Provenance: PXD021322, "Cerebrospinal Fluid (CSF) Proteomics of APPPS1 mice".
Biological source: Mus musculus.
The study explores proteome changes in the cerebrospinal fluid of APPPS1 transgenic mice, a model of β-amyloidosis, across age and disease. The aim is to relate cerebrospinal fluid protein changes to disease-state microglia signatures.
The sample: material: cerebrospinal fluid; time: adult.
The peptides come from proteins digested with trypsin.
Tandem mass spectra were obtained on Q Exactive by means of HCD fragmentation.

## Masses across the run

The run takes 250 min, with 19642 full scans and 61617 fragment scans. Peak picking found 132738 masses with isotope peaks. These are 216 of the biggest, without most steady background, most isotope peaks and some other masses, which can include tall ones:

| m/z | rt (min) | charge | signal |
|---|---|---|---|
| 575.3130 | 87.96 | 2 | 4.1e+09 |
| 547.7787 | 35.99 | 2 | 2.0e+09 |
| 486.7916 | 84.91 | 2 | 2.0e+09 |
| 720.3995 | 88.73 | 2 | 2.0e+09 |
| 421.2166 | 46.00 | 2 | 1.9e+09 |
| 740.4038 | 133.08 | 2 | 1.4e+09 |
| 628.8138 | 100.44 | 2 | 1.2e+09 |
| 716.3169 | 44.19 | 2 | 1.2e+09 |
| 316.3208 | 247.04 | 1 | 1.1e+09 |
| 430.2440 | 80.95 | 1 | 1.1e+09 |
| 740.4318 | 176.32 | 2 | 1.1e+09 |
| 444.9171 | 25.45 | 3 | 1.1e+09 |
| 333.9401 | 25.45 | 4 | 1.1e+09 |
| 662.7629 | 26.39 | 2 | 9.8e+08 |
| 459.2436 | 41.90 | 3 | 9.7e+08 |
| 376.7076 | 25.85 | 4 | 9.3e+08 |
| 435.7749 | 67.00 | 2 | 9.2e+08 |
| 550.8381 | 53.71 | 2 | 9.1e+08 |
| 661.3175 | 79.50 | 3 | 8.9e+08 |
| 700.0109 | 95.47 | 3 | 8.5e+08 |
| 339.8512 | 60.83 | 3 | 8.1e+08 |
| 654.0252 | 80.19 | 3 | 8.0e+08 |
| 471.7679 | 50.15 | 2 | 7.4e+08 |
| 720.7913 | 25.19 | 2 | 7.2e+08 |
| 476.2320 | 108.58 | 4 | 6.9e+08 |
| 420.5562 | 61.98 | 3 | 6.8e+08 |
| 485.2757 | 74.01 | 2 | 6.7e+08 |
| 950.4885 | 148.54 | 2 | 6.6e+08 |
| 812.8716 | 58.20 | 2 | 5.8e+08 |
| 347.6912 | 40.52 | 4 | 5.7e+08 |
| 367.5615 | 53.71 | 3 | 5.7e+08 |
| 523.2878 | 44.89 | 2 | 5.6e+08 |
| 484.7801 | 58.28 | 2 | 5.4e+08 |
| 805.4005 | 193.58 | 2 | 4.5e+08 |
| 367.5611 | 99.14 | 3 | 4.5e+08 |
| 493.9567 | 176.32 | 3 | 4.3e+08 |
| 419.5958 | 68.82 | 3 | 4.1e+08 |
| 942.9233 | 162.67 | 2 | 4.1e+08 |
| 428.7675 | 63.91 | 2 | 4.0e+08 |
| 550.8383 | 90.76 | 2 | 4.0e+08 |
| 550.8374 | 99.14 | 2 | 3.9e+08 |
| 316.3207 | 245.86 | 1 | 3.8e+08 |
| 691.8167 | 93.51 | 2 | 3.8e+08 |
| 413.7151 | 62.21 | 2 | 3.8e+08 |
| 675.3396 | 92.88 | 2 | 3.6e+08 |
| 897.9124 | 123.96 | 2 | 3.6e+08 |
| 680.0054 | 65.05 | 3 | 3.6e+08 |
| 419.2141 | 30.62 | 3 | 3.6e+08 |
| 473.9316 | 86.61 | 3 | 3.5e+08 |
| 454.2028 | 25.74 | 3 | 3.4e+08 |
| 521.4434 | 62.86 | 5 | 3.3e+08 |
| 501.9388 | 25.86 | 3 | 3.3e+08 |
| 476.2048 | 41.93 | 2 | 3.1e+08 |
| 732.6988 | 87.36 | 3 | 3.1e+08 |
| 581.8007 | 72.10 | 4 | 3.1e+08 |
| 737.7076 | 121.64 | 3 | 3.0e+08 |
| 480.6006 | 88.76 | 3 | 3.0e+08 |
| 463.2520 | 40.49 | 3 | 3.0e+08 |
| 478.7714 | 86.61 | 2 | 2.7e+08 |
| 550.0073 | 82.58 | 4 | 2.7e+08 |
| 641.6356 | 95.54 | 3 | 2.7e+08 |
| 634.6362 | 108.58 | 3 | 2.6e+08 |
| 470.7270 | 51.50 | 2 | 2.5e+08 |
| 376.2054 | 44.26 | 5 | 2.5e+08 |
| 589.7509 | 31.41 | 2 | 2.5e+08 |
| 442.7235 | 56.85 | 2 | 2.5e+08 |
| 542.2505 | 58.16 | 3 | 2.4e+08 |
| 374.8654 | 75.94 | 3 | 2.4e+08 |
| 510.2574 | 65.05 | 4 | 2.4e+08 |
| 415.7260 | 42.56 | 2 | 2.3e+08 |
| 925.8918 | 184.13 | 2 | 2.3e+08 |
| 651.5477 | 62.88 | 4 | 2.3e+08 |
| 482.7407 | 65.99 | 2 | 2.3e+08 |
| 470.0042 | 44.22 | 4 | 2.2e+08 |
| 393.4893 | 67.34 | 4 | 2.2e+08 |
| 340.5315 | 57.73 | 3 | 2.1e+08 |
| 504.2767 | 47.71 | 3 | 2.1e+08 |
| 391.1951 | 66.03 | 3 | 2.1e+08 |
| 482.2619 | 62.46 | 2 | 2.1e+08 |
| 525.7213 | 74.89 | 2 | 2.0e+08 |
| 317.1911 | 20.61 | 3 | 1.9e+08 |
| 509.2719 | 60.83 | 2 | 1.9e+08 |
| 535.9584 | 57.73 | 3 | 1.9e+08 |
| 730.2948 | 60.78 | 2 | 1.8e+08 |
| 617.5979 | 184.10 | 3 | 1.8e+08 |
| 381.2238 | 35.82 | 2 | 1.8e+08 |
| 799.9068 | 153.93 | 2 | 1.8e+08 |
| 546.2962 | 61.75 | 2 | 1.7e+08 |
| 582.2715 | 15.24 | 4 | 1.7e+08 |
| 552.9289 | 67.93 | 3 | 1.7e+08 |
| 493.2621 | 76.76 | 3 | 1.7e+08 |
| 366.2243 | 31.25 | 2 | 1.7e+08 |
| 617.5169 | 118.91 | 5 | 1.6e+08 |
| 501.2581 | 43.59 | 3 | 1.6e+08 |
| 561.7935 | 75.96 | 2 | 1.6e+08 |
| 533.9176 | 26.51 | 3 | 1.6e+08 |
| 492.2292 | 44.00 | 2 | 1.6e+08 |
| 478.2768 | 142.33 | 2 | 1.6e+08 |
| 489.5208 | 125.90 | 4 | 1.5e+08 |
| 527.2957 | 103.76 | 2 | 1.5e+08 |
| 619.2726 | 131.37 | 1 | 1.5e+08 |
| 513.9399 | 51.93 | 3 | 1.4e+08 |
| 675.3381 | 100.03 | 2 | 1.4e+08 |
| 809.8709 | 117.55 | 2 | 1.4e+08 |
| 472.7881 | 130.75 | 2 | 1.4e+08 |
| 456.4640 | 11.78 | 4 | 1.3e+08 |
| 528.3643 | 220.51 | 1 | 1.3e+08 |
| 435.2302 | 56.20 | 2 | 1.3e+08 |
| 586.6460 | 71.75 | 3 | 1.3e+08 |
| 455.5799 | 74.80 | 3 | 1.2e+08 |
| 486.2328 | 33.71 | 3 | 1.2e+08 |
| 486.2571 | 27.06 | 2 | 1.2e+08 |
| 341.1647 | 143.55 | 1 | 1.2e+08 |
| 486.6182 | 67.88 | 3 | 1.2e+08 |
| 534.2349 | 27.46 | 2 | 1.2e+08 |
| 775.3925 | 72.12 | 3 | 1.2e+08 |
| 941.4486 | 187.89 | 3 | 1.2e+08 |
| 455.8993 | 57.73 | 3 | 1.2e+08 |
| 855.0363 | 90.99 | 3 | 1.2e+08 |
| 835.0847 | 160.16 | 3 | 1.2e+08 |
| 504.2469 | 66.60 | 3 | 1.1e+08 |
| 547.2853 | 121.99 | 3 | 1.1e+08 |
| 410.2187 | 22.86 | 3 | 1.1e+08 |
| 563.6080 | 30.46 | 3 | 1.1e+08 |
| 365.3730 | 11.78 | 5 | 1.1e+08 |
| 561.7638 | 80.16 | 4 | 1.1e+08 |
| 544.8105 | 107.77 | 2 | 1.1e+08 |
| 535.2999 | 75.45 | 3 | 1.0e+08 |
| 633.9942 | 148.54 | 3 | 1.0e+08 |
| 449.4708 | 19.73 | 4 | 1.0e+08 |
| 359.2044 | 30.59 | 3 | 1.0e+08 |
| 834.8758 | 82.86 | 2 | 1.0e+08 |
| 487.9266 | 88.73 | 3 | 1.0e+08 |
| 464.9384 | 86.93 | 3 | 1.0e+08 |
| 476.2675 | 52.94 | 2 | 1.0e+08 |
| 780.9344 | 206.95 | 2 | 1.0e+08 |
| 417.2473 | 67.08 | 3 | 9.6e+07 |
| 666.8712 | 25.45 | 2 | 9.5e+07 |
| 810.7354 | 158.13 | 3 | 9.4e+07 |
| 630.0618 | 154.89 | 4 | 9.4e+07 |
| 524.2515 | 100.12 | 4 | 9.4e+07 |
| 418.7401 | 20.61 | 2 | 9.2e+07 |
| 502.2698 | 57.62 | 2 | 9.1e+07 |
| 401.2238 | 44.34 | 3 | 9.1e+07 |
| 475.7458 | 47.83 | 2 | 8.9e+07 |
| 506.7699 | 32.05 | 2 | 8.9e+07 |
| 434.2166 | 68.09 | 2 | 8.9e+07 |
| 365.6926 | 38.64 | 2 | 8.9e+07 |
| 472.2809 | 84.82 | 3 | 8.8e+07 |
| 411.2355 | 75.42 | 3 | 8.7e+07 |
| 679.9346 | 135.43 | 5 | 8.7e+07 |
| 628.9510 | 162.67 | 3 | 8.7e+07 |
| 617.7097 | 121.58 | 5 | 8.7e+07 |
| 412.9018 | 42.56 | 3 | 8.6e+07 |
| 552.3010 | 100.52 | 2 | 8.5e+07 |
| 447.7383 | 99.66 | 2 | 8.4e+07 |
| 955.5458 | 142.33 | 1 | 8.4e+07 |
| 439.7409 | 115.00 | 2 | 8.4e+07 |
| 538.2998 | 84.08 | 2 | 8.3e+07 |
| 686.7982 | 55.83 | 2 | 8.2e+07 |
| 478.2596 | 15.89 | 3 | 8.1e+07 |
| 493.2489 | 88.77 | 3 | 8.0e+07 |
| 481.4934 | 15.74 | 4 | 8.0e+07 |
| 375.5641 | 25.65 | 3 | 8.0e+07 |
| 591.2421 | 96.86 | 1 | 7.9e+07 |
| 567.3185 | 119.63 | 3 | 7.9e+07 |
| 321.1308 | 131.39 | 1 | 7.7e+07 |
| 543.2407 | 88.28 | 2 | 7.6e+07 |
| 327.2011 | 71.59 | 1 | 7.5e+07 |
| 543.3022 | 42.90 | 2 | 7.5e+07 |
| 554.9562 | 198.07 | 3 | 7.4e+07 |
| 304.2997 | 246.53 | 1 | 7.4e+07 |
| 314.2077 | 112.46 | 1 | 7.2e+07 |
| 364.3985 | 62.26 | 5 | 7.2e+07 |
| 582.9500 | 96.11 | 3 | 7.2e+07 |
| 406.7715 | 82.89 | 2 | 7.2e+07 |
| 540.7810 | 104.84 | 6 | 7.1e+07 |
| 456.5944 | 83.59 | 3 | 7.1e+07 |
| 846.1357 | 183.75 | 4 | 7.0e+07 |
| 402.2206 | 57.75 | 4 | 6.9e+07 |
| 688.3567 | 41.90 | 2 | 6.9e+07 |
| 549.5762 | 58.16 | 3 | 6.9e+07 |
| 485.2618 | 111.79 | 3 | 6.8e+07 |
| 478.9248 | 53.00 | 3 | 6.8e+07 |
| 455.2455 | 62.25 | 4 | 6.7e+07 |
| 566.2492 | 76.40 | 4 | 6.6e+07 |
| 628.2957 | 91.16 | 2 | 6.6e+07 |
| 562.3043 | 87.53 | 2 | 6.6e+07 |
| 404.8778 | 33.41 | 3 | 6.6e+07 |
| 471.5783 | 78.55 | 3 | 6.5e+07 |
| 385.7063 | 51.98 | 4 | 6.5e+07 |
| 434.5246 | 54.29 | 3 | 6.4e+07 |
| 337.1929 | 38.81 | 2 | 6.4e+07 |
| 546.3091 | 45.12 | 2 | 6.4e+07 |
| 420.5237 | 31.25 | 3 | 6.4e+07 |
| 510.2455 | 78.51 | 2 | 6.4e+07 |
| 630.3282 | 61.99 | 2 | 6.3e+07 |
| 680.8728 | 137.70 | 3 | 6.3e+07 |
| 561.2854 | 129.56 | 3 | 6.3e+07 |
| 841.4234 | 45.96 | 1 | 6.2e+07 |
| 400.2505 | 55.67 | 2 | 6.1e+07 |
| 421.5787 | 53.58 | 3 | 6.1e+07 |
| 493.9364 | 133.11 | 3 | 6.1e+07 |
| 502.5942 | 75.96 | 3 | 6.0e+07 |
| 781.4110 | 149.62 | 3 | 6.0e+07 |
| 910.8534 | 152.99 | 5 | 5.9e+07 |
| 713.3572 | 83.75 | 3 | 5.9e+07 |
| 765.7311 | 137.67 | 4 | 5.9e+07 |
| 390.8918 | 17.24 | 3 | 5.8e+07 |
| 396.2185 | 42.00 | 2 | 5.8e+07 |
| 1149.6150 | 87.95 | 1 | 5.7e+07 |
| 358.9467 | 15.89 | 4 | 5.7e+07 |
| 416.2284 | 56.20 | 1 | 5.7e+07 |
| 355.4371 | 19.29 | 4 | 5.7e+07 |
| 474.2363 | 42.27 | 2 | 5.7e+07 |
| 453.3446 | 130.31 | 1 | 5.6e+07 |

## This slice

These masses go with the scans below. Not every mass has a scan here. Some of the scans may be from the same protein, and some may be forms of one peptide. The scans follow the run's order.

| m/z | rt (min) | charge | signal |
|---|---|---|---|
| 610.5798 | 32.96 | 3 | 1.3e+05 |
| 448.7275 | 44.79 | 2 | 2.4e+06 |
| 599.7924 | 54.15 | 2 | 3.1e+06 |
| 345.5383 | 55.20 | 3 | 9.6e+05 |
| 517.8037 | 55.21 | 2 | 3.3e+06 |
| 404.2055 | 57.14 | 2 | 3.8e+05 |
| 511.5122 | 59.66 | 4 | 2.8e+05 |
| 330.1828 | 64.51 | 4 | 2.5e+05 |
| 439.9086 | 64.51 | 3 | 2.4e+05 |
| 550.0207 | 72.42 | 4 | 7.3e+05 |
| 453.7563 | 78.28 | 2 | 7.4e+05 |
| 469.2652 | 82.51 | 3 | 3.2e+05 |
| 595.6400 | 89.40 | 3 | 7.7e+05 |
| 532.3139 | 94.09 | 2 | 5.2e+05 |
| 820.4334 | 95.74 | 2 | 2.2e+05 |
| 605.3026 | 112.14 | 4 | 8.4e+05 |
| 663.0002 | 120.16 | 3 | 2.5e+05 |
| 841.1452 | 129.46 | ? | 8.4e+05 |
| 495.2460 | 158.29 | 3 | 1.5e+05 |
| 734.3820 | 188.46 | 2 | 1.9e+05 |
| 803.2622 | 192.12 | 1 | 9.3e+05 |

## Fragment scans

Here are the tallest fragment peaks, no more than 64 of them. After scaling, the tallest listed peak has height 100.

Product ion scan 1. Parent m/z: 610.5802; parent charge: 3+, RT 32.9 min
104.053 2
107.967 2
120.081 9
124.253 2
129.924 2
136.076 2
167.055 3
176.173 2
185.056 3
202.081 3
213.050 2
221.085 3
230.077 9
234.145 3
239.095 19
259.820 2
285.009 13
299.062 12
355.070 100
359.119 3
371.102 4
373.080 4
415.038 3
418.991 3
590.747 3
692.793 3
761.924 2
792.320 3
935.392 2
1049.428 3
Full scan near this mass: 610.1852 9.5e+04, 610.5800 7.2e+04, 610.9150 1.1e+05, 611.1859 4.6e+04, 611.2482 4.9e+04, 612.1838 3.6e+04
First choice: NDESGFMNDDDNKNSK
Confidence in the match: probable
Annotated peaks: y2 (234.145), y10^2 (590.747), y12^2 (692.793), b2 (230.077), b3 (359.119), y14-NH3^2 (792.320), b2-NH3 (213.050), a2 (202.081), immonium M (104.053), immonium F (120.081)

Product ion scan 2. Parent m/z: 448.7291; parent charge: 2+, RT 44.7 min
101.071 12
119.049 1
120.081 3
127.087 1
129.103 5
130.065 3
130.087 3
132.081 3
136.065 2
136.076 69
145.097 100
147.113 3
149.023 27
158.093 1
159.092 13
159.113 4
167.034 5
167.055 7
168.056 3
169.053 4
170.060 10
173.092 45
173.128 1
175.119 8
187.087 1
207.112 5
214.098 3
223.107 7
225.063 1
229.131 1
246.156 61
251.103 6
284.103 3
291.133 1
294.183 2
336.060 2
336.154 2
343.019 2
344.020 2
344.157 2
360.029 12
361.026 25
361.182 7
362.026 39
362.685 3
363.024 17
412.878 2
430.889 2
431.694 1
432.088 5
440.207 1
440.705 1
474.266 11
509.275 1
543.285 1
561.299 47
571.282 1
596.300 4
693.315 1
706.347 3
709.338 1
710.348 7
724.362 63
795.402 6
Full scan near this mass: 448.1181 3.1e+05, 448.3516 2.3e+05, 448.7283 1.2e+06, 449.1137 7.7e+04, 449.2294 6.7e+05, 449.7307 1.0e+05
First choice: TAYSLDAR
Confidence in the match: confident
Annotated peaks: y1 (175.119), y2 (246.156), y3 (361.182), y4 (474.266), y5 (561.299), y6 (724.362), y6^2 (362.685), y7 (795.402), b2 (173.092), b3 (336.154), y1-NH3 (158.093), y2-NH3 (229.131), y3-NH3 (344.157), y5-H2O (543.285), y6-H2O (706.347), a2 (145.097), internal-YS-CO (223.107), internal-YS (251.103), immonium Y (136.076)

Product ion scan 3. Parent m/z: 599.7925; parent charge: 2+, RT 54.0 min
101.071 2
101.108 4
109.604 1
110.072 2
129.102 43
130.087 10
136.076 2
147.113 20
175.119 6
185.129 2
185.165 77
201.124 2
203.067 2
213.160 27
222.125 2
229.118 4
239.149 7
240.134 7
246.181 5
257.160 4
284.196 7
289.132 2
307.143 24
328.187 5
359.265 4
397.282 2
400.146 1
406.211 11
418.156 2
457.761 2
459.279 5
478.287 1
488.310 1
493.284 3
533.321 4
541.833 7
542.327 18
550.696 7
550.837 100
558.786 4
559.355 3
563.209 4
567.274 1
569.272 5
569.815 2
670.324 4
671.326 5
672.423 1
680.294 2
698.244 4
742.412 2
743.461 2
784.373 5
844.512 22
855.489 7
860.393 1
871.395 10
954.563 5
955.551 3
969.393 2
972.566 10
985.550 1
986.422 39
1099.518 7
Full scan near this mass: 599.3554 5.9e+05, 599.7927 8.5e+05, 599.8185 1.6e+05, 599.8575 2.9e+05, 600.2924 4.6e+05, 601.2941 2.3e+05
First choice: VLDSNTYVC(+57.02)K
Confidence in the match: confident
Annotated peaks: y1 (147.113), y2 (307.143), y3 (406.211), y4 (569.272), y5 (670.324), y6 (784.373), y7 (871.395), y8 (986.422), y9 (1099.518), b2 (213.160), b3 (328.187), y1-H2O (129.102), y1-NH3 (130.087), y2-H2O (289.132), y8-NH3 (969.393), a2 (185.165), internal-LD-CO (201.124), internal-DS (203.067), internal-LD (229.118), internal-DSNT (418.156), immonium K (101.108), immonium Y (136.076)

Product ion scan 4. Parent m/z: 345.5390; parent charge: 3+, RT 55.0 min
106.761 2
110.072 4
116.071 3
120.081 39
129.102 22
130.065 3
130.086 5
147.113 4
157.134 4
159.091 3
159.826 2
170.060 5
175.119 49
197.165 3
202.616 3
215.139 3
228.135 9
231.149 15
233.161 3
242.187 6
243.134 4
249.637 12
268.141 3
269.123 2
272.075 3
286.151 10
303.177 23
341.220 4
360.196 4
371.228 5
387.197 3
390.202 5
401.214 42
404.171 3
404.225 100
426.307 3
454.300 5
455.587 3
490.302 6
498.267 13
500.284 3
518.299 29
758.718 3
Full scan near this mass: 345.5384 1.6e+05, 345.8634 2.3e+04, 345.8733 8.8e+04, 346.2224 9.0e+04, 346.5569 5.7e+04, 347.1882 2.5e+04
First choice: KLEFITQR
Confidence in the match: confident
Annotated peaks: y1 (175.119), y2 (303.177), y3 (404.225), y3^2 (202.616), b2 (242.187), b3 (371.228), b4 (518.299), y2-NH3 (286.151), y3-NH3 (387.197), b4-H2O (500.284), a4 (490.302), internal-IT (215.139), internal-LE (243.134), internal-LEF (390.202), immonium F (120.081)

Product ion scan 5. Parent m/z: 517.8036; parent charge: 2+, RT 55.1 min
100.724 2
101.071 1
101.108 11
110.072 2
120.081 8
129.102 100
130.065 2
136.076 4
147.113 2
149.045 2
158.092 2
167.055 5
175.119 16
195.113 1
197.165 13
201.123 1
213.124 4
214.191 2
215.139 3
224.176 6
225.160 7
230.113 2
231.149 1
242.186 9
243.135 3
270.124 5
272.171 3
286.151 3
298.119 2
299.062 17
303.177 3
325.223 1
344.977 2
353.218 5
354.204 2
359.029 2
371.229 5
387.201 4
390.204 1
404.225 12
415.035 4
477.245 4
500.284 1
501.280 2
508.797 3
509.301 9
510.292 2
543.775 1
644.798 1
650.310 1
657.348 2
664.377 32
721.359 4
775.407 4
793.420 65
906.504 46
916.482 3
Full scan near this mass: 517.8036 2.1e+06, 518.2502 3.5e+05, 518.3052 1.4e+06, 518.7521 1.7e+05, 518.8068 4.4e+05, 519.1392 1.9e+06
The same neutral mass as scan 4, at another charge and at about the same time. Shared peaks include scan 4's b2, b3, y1, y2 and y3.
First choice: KLEFITQR
Confidence in the match: confident
Annotated peaks: y1 (175.119), y2 (303.177), y3 (404.225), y5 (664.377), y6 (793.420), y7 (906.504), b2 (242.186), b3 (371.229), y1-NH3 (158.092), y2-NH3 (286.151), y3-NH3 (387.201), y6-H2O (775.407), b2-H2O (224.176), b2-NH3 (225.160), b3-H2O (353.218), b3-NH3 (354.204), b4-H2O (500.284), a1 (101.108), a2 (214.191), parent-H2O^2 (508.797), internal-IT (215.139), internal-TQ (230.113), internal-LE (243.135), internal-LEF (390.204), immonium Q (101.071), immonium F (120.081)

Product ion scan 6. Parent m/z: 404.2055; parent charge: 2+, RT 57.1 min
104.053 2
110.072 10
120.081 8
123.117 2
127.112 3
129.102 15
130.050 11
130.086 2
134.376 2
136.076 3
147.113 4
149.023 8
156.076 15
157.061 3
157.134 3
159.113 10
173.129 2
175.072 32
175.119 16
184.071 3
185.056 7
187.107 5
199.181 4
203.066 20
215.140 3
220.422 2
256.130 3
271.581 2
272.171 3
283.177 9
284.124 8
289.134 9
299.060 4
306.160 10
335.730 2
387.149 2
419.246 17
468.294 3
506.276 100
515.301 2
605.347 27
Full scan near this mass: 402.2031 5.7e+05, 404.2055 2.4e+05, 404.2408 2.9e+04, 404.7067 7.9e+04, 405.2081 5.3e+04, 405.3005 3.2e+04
First choice: DSVSLMR
Confidence in the match: confident
Annotated peaks: y1 (175.119), y2 (306.160), y3 (419.246), y4 (506.276), y5 (605.347), b2 (203.066), y2-NH3 (289.134), b2-H2O (185.056), b3-H2O (284.124), a2 (175.072), internal-SV-CO (159.113), internal-SV (187.107), immonium M (104.053)

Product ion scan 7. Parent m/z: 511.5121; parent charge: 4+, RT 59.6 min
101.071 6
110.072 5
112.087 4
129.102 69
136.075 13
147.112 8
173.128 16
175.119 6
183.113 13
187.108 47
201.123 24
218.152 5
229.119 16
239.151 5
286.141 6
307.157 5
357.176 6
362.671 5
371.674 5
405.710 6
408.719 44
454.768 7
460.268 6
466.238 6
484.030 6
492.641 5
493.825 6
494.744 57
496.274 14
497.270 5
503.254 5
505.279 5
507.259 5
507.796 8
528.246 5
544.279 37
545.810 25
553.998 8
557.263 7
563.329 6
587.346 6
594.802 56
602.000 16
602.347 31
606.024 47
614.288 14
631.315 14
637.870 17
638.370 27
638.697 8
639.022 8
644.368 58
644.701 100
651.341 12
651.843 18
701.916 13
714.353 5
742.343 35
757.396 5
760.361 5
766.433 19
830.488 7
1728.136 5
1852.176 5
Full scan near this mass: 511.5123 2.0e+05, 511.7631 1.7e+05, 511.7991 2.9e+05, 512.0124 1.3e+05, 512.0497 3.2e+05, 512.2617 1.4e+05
First choice: VREGDGQLTVGDAGLDRER
Confidence in the match: confident
Annotated peaks: y1 (175.119), y3 (460.268), y7^2 (408.719), y8^2 (466.238), y9^2 (494.744), y10^2 (544.279), y11^2 (594.802), y12^2 (651.341), b5 (557.263), b6 (614.288), b7 (742.343), b7^2 (371.674), b2-NH3 (239.151), b7-H2O^2 (362.671), a7 (714.353), parent-NH3^4 (507.259), internal-GLD (286.141), internal-DAGL (357.176), immonium Q (101.071), immonium R-NH3 (112.087), y12^2 13C (651.843)

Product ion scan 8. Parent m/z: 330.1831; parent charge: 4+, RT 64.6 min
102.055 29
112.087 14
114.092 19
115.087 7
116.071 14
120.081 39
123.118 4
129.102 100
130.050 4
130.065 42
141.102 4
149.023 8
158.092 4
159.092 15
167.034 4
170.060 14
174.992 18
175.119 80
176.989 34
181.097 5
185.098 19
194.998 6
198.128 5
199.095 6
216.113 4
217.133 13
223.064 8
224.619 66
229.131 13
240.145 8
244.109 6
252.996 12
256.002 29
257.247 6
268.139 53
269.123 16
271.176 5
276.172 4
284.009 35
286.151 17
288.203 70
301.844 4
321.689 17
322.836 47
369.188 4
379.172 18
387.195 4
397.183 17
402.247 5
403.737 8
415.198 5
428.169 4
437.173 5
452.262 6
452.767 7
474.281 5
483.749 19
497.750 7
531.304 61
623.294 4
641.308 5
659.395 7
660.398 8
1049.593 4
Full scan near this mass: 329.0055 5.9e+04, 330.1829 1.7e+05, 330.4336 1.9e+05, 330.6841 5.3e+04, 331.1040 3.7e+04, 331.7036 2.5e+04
First choice: EREPFKGWIR
Confidence in the match: confident
Annotated peaks: y1 (175.119), y2 (288.203), y3 (474.281), y4 (531.304), y5 (659.395), y6^2 (403.737), y7^2 (452.262), y7^3 (301.844), b2 (286.151), b3 (415.198), y1-NH3 (158.092), y2-NH3 (271.176), y3-NH3^2 (229.131), y5-NH3^2 (321.689), b2-H2O (268.139), b2-NH3 (269.123), b3-H2O (397.183), b3-H2O^2 (199.095), b5-H2O (641.308), a1 (102.055), a3 (387.195), internal-GW-CO (216.113), internal-GW (244.109), internal-FK (276.172), immonium R-NH3 (112.087), immonium F (120.081), immonium W (159.092)

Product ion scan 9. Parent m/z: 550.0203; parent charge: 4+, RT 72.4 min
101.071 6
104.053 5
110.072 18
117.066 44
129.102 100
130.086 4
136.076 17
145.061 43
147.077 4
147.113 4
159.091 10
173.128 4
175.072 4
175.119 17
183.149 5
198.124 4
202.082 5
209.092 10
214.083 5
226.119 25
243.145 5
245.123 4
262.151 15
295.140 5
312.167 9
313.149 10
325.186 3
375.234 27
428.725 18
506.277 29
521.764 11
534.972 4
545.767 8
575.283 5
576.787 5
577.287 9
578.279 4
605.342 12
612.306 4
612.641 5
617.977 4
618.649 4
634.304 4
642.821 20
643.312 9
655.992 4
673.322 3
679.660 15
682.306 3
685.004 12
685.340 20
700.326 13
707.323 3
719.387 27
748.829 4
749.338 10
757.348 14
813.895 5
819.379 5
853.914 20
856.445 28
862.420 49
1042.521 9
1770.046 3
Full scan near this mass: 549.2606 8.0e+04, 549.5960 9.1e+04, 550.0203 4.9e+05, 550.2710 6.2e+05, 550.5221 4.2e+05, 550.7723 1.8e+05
First choice: GSSNKPLNDNQWHNVMISR
Confidence in the match: confident
Annotated peaks: y1 (175.119), y2 (262.151), y3 (375.234), y4 (506.277), y5 (605.342), y6 (719.387), y7 (856.445), y7^2 (428.725), y8 (1042.521), y8^2 (521.764), y10^2 (642.821), y11^2 (700.326), y12^2 (757.348), y13^2 (813.895), y14^2 (862.420), y14^3 (575.283), y15^3 (617.977), y16^3 (655.992), y17^3 (685.004), b2 (145.061), b11^2 (578.279), y2-NH3 (245.123), y9-H2O^2 (576.787), y9-NH3^2 (577.287), y10-NH3^2 (634.304), y12-NH3^2 (748.829), y14-NH3^2 (853.914), b3-H2O (214.083), a2 (117.066), parent-NH3^4 (545.767), internal-SS-CO (147.077), internal-SS (175.072), internal-SN (202.082), internal-NK (243.145), internal-PLN (325.186), immonium Q (101.071), immonium M (104.053), immonium H (110.072), immonium W (159.091), y17^3 13C (685.340)

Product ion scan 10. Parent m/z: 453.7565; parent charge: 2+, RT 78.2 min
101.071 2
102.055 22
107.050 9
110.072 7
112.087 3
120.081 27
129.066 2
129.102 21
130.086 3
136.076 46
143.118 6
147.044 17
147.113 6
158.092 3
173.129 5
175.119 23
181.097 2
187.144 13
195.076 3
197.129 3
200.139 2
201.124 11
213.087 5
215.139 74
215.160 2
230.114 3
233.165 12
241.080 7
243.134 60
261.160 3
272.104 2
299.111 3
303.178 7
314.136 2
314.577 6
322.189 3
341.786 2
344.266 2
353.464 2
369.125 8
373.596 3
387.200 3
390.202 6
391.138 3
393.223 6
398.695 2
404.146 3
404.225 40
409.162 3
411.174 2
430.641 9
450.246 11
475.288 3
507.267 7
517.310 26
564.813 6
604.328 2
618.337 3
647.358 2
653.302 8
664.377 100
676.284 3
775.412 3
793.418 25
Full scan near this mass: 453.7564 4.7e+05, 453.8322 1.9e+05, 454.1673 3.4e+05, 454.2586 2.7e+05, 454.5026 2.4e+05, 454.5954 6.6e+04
Relative to scan 5, this peptide measures about 128.09 Da lighter. Shared peaks include scan 5's y1, y2, y3, y5 and y6. Shifted by that mass: scan 5's b3 to 243.134 (b2 here).
First choice: LEFITQR
Confidence in the match: confident
Annotated peaks: y1 (175.119), y2 (303.178), y3 (404.225), y4 (517.310), y5 (664.377), y6 (793.418), b2 (243.134), b3 (390.202), b5 (604.328), y1-NH3 (158.092), y3-NH3 (387.200), y6-H2O (775.412), a2 (215.139), internal-TQ (230.114), internal-FI-CO (233.165), internal-FI (261.160), immonium Q (101.071), immonium E (102.055), immonium R-NH3 (112.087), immonium F (120.081)

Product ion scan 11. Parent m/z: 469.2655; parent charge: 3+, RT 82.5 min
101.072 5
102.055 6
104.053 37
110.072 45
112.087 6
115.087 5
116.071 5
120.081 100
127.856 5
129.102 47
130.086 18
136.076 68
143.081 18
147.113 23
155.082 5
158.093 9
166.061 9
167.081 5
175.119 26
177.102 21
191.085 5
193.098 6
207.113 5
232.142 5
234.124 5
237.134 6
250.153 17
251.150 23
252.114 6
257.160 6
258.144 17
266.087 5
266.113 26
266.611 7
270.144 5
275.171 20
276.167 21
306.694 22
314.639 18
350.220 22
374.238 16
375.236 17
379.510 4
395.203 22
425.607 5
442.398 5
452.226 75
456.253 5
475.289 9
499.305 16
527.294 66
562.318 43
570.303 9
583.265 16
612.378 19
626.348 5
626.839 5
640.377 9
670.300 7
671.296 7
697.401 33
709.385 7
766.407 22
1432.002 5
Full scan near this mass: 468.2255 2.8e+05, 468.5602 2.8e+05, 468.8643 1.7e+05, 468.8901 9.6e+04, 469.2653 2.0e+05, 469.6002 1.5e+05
First choice: ADRLAIGFSTVQK
Confidence in the match: confident
Annotated peaks: y1 (147.113), y2 (275.171), y3 (374.238), y4 (475.289), y5 (562.318), y6 (709.385), y7 (766.407), b4 (456.253), b5 (527.294), b6 (640.377), b7 (697.401), y1-H2O (129.102), y1-NH3 (130.086), y2-H2O (257.160), y2-NH3 (258.144), a6 (612.378), immonium Q (101.072), immonium R-NH3 (112.087), immonium F (120.081)

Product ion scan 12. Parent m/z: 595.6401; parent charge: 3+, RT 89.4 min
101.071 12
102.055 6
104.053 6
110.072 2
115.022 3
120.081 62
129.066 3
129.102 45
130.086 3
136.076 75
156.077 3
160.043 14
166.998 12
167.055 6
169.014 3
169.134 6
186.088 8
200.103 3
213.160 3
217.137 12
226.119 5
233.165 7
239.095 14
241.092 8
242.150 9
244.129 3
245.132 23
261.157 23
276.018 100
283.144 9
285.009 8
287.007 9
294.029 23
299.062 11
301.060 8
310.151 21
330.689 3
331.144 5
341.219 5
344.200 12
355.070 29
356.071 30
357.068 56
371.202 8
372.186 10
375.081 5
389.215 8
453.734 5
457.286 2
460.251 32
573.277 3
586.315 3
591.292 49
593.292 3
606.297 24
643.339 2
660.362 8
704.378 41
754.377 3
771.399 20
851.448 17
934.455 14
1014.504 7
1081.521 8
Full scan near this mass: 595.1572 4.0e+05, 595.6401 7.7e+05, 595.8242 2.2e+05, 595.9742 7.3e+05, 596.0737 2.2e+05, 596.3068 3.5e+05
First choice: VKASEAGQYFLMAQNK
Confidence in the match: confident
Annotated peaks: y2 (261.157), y3 (389.215), y4 (460.251), y5 (591.292), y6 (704.378), y7 (851.448), y8 (1014.504), b6 (586.315), b7 (643.339), b8 (771.399), b9 (934.455), b10 (1081.521), y1-H2O (129.102), y1-NH3 (130.086), y2-NH3 (244.129), y3-H2O (371.202), y3-NH3 (372.186), b8-NH3 (754.377), internal-MAQ (331.144), immonium Q (101.071), immonium E (102.055), immonium M (104.053), immonium F (120.081), immonium Y (136.076)

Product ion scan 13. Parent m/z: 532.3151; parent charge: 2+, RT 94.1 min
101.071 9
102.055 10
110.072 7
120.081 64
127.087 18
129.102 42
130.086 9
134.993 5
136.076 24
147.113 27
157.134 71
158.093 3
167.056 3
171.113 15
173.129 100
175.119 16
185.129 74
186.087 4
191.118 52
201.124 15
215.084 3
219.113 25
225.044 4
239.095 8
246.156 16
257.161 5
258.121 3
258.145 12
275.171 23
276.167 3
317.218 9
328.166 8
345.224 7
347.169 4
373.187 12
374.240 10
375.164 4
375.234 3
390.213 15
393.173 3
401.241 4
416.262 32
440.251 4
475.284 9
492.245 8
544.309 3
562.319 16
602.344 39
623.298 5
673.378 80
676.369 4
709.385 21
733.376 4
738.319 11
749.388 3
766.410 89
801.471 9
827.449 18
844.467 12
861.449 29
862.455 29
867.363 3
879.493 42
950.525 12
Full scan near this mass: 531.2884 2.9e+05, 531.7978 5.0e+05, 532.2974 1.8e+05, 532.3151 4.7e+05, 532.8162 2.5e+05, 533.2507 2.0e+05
Against scan 11, this peptide measures about 342.16 Da lighter. The peaks in common include scan 11's y1, y2, y3, y4, y5, y6 and y7. Shifted by that mass: that scan's b5 to 185.129 (b2 here).
First choice: LAIGFSTVQK
Confidence in the match: probable
Annotated peaks: y1 (147.113), y2 (275.171), y3 (374.240), y4 (475.284), y5 (562.319), y6 (709.385), y7 (766.410), y8 (879.493), y8^2 (440.251), y9 (950.525), b2 (185.129), y1-H2O (129.102), y1-NH3 (130.086), y2-H2O (257.161), y2-NH3 (258.145), y5-H2O (544.309), y7-NH3 (749.388), a2 (157.134), internal-IG (171.113), internal-TV-CO (173.129), internal-TV (201.124), immonium Q (101.071), immonium F (120.081)

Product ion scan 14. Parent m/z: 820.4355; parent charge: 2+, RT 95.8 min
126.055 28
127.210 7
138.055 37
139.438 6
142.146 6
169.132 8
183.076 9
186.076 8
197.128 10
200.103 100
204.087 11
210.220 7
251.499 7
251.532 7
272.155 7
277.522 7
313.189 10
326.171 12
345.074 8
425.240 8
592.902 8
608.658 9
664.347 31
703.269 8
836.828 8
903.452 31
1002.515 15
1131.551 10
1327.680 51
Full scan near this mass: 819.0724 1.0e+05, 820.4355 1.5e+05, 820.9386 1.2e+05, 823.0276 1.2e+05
First choice: AQIPVEVSESAPVGTR
Confidence in the match: probable
Annotated peaks: y9 (903.452), y10 (1002.515), y11 (1131.551), y13 (1327.680), y13^2 (664.347), b2 (200.103), b3 (313.189), b2-NH3 (183.076), internal-PV-CO (169.132), internal-PV (197.128), internal-PVE (326.171), internal-PVEV (425.240)

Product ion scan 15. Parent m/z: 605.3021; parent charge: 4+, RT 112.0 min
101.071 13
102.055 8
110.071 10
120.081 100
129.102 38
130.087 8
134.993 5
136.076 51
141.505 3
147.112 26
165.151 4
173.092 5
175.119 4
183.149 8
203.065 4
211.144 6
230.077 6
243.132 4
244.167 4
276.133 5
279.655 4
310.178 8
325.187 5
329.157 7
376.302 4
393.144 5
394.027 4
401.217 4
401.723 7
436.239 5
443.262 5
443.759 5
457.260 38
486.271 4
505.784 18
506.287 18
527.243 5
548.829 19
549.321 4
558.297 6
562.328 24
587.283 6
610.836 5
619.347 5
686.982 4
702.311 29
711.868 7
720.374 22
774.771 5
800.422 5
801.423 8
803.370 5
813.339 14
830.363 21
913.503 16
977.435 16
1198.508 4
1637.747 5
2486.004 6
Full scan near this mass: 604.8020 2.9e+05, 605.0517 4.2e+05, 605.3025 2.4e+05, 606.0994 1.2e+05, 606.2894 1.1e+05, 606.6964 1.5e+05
First choice: RGDTKLEIPLNSDFQDNYYK isolated at M+2
Confidence in the match: confident
Annotated peaks: y1 (147.112), y2 (310.178), y4 (587.283), y5 (702.311), y6 (830.363), y7 (977.435), b3 (329.157), b5 (558.297), b5^2 (279.655), b7 (800.422), b8 (913.503), b8^2 (457.260), b9^2 (505.784), b10^2 (562.328), b11^2 (619.347), b13^2 (720.374), y1-H2O (129.102), y1-NH3 (130.087), y6-NH3 (813.339), b11-NH3^2 (610.836), b13-NH3^2 (711.868), internal-IP-CO (183.149), internal-SD (203.065), internal-IP (211.144), internal-DN (230.077), internal-LE (243.132), internal-FQ (276.133), internal-PLN (325.187), internal-PLNSD (527.243), immonium Q (101.071), immonium E (102.055), immonium F (120.081), immonium Y (136.076), b9^2 13C (506.287), b7 13C (801.423)

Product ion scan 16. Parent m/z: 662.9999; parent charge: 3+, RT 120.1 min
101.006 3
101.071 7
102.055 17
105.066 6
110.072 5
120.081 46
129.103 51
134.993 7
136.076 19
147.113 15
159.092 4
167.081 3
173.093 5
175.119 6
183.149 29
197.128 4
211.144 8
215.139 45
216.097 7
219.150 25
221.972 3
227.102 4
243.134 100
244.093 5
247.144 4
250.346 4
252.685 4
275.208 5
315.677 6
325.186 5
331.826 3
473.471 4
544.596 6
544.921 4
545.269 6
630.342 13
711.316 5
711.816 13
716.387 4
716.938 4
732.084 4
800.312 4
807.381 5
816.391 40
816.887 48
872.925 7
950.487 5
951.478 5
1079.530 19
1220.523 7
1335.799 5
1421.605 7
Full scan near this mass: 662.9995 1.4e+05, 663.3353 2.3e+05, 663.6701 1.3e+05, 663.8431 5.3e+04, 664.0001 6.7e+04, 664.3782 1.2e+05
First choice: LEIPLNSDFQDNYYKK
Confidence in the match: probable
Annotated peaks: y1 (147.113), y2 (275.208), y11 (1421.605), y11^2 (711.316), y13^2 (816.391), y13^3 (544.596), y14^2 (872.925), b2 (243.134), y1-H2O (129.103), y13-H2O^2 (807.381), a2 (215.139), internal-IP-CO (183.149), internal-IP (211.144), internal-QD-CO (216.097), internal-QD (244.093), internal-PLN (325.186), immonium Q (101.071), immonium E (102.055), immonium F (120.081), immonium Y (136.076), y13^2 13C (816.887)

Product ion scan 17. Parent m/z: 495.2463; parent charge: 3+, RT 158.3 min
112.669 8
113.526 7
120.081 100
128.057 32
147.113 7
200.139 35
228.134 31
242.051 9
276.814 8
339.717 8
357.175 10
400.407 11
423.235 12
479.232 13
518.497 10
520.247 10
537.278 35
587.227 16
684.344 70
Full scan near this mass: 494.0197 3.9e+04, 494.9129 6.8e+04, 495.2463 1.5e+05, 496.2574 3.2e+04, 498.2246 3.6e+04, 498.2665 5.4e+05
First choice: NLEDDIVFNTFR isolated at M+1
Confidence in the match: confident
Annotated peaks: y3 (423.235), y4 (537.278), y5 (684.344), b2 (228.134), b3 (357.175), b5 (587.227), y4-NH3 (520.247), a2 (200.139), immonium F (120.081)

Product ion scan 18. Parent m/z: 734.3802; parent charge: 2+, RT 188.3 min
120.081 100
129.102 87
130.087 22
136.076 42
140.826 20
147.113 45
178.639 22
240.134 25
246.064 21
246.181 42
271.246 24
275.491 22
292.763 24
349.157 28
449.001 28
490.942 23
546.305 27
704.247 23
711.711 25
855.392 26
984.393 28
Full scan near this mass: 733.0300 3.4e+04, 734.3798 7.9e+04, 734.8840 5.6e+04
First choice: unknown

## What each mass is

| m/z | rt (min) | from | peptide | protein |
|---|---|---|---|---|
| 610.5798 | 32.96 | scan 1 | NDESGFMNDDDNKNSK | Pmch |
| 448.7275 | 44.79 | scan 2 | TAYSLDAR | Nicol1 |
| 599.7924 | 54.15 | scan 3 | VLDSNTYVC(+57.02)K | Csf1r |
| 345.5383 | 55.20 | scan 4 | KLEFITQR | Csf1r |
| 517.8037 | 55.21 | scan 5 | KLEFITQR | Csf1r |
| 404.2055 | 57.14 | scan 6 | DSVSLMR | Csf1r |
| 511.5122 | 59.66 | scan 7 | VREGDGQLTVGDAGLDRER | Pcdh8 |
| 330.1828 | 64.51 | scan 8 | EREPFKGWIR | Nrxn1 |
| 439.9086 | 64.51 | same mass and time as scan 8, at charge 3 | EREPFKGWIR | Nrxn1 |
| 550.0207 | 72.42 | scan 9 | GSSNKPLNDNQWHNVMISR | Nrxn1 |
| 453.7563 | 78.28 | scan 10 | LEFITQR | Csf1r |
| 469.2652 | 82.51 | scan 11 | ADRLAIGFSTVQK | Nrxn1 |
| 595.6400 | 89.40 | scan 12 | VKASEAGQYFLMAQNK | Csf1r |
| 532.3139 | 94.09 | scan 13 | LAIGFSTVQK | Nrxn1 |
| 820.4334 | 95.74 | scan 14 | AQIPVEVSESAPVGTR | Pcdh8 |
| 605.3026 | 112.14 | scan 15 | RGDTKLEIPLNSDFQDNYYK isolated at M+2 | Csf1r |
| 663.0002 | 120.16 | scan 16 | LEIPLNSDFQDNYYKK | Csf1r |
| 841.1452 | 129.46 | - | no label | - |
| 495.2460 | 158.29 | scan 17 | NLEDDIVFNTFR isolated at M+1 | Pmch |
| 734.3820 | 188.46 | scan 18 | no label | - |
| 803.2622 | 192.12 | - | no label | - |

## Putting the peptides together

- Scans 1 and 17: 2 peptides of Pro-MCH (Pmch, P56942). These scans cover residues 32-43 and 68-83 of its 165 residues.
- Scans 3, 4, 5, 6, 10, 12, 15 and 16: 7 peptides of Macrophage colony-stimulating factor 1 receptor (Csf1r, P09581). These scans cover residues 136-142, 169-178, 239-259, 348-355 and 369-384 of its 977 residues.
- Scans 7 and 14: 2 peptides of Protocadherin-8 (Pcdh8, Q7TSK3). These scans cover residues 76-94 and 138-153 of its 1070 residues.
- Scans 8, 9, 11 and 13: 4 peptides of Neurexin-1 (Nrxn1, Q9CS84). These scans cover residues 176-185, 984-1002 and 1156-1168 of its 1514 residues.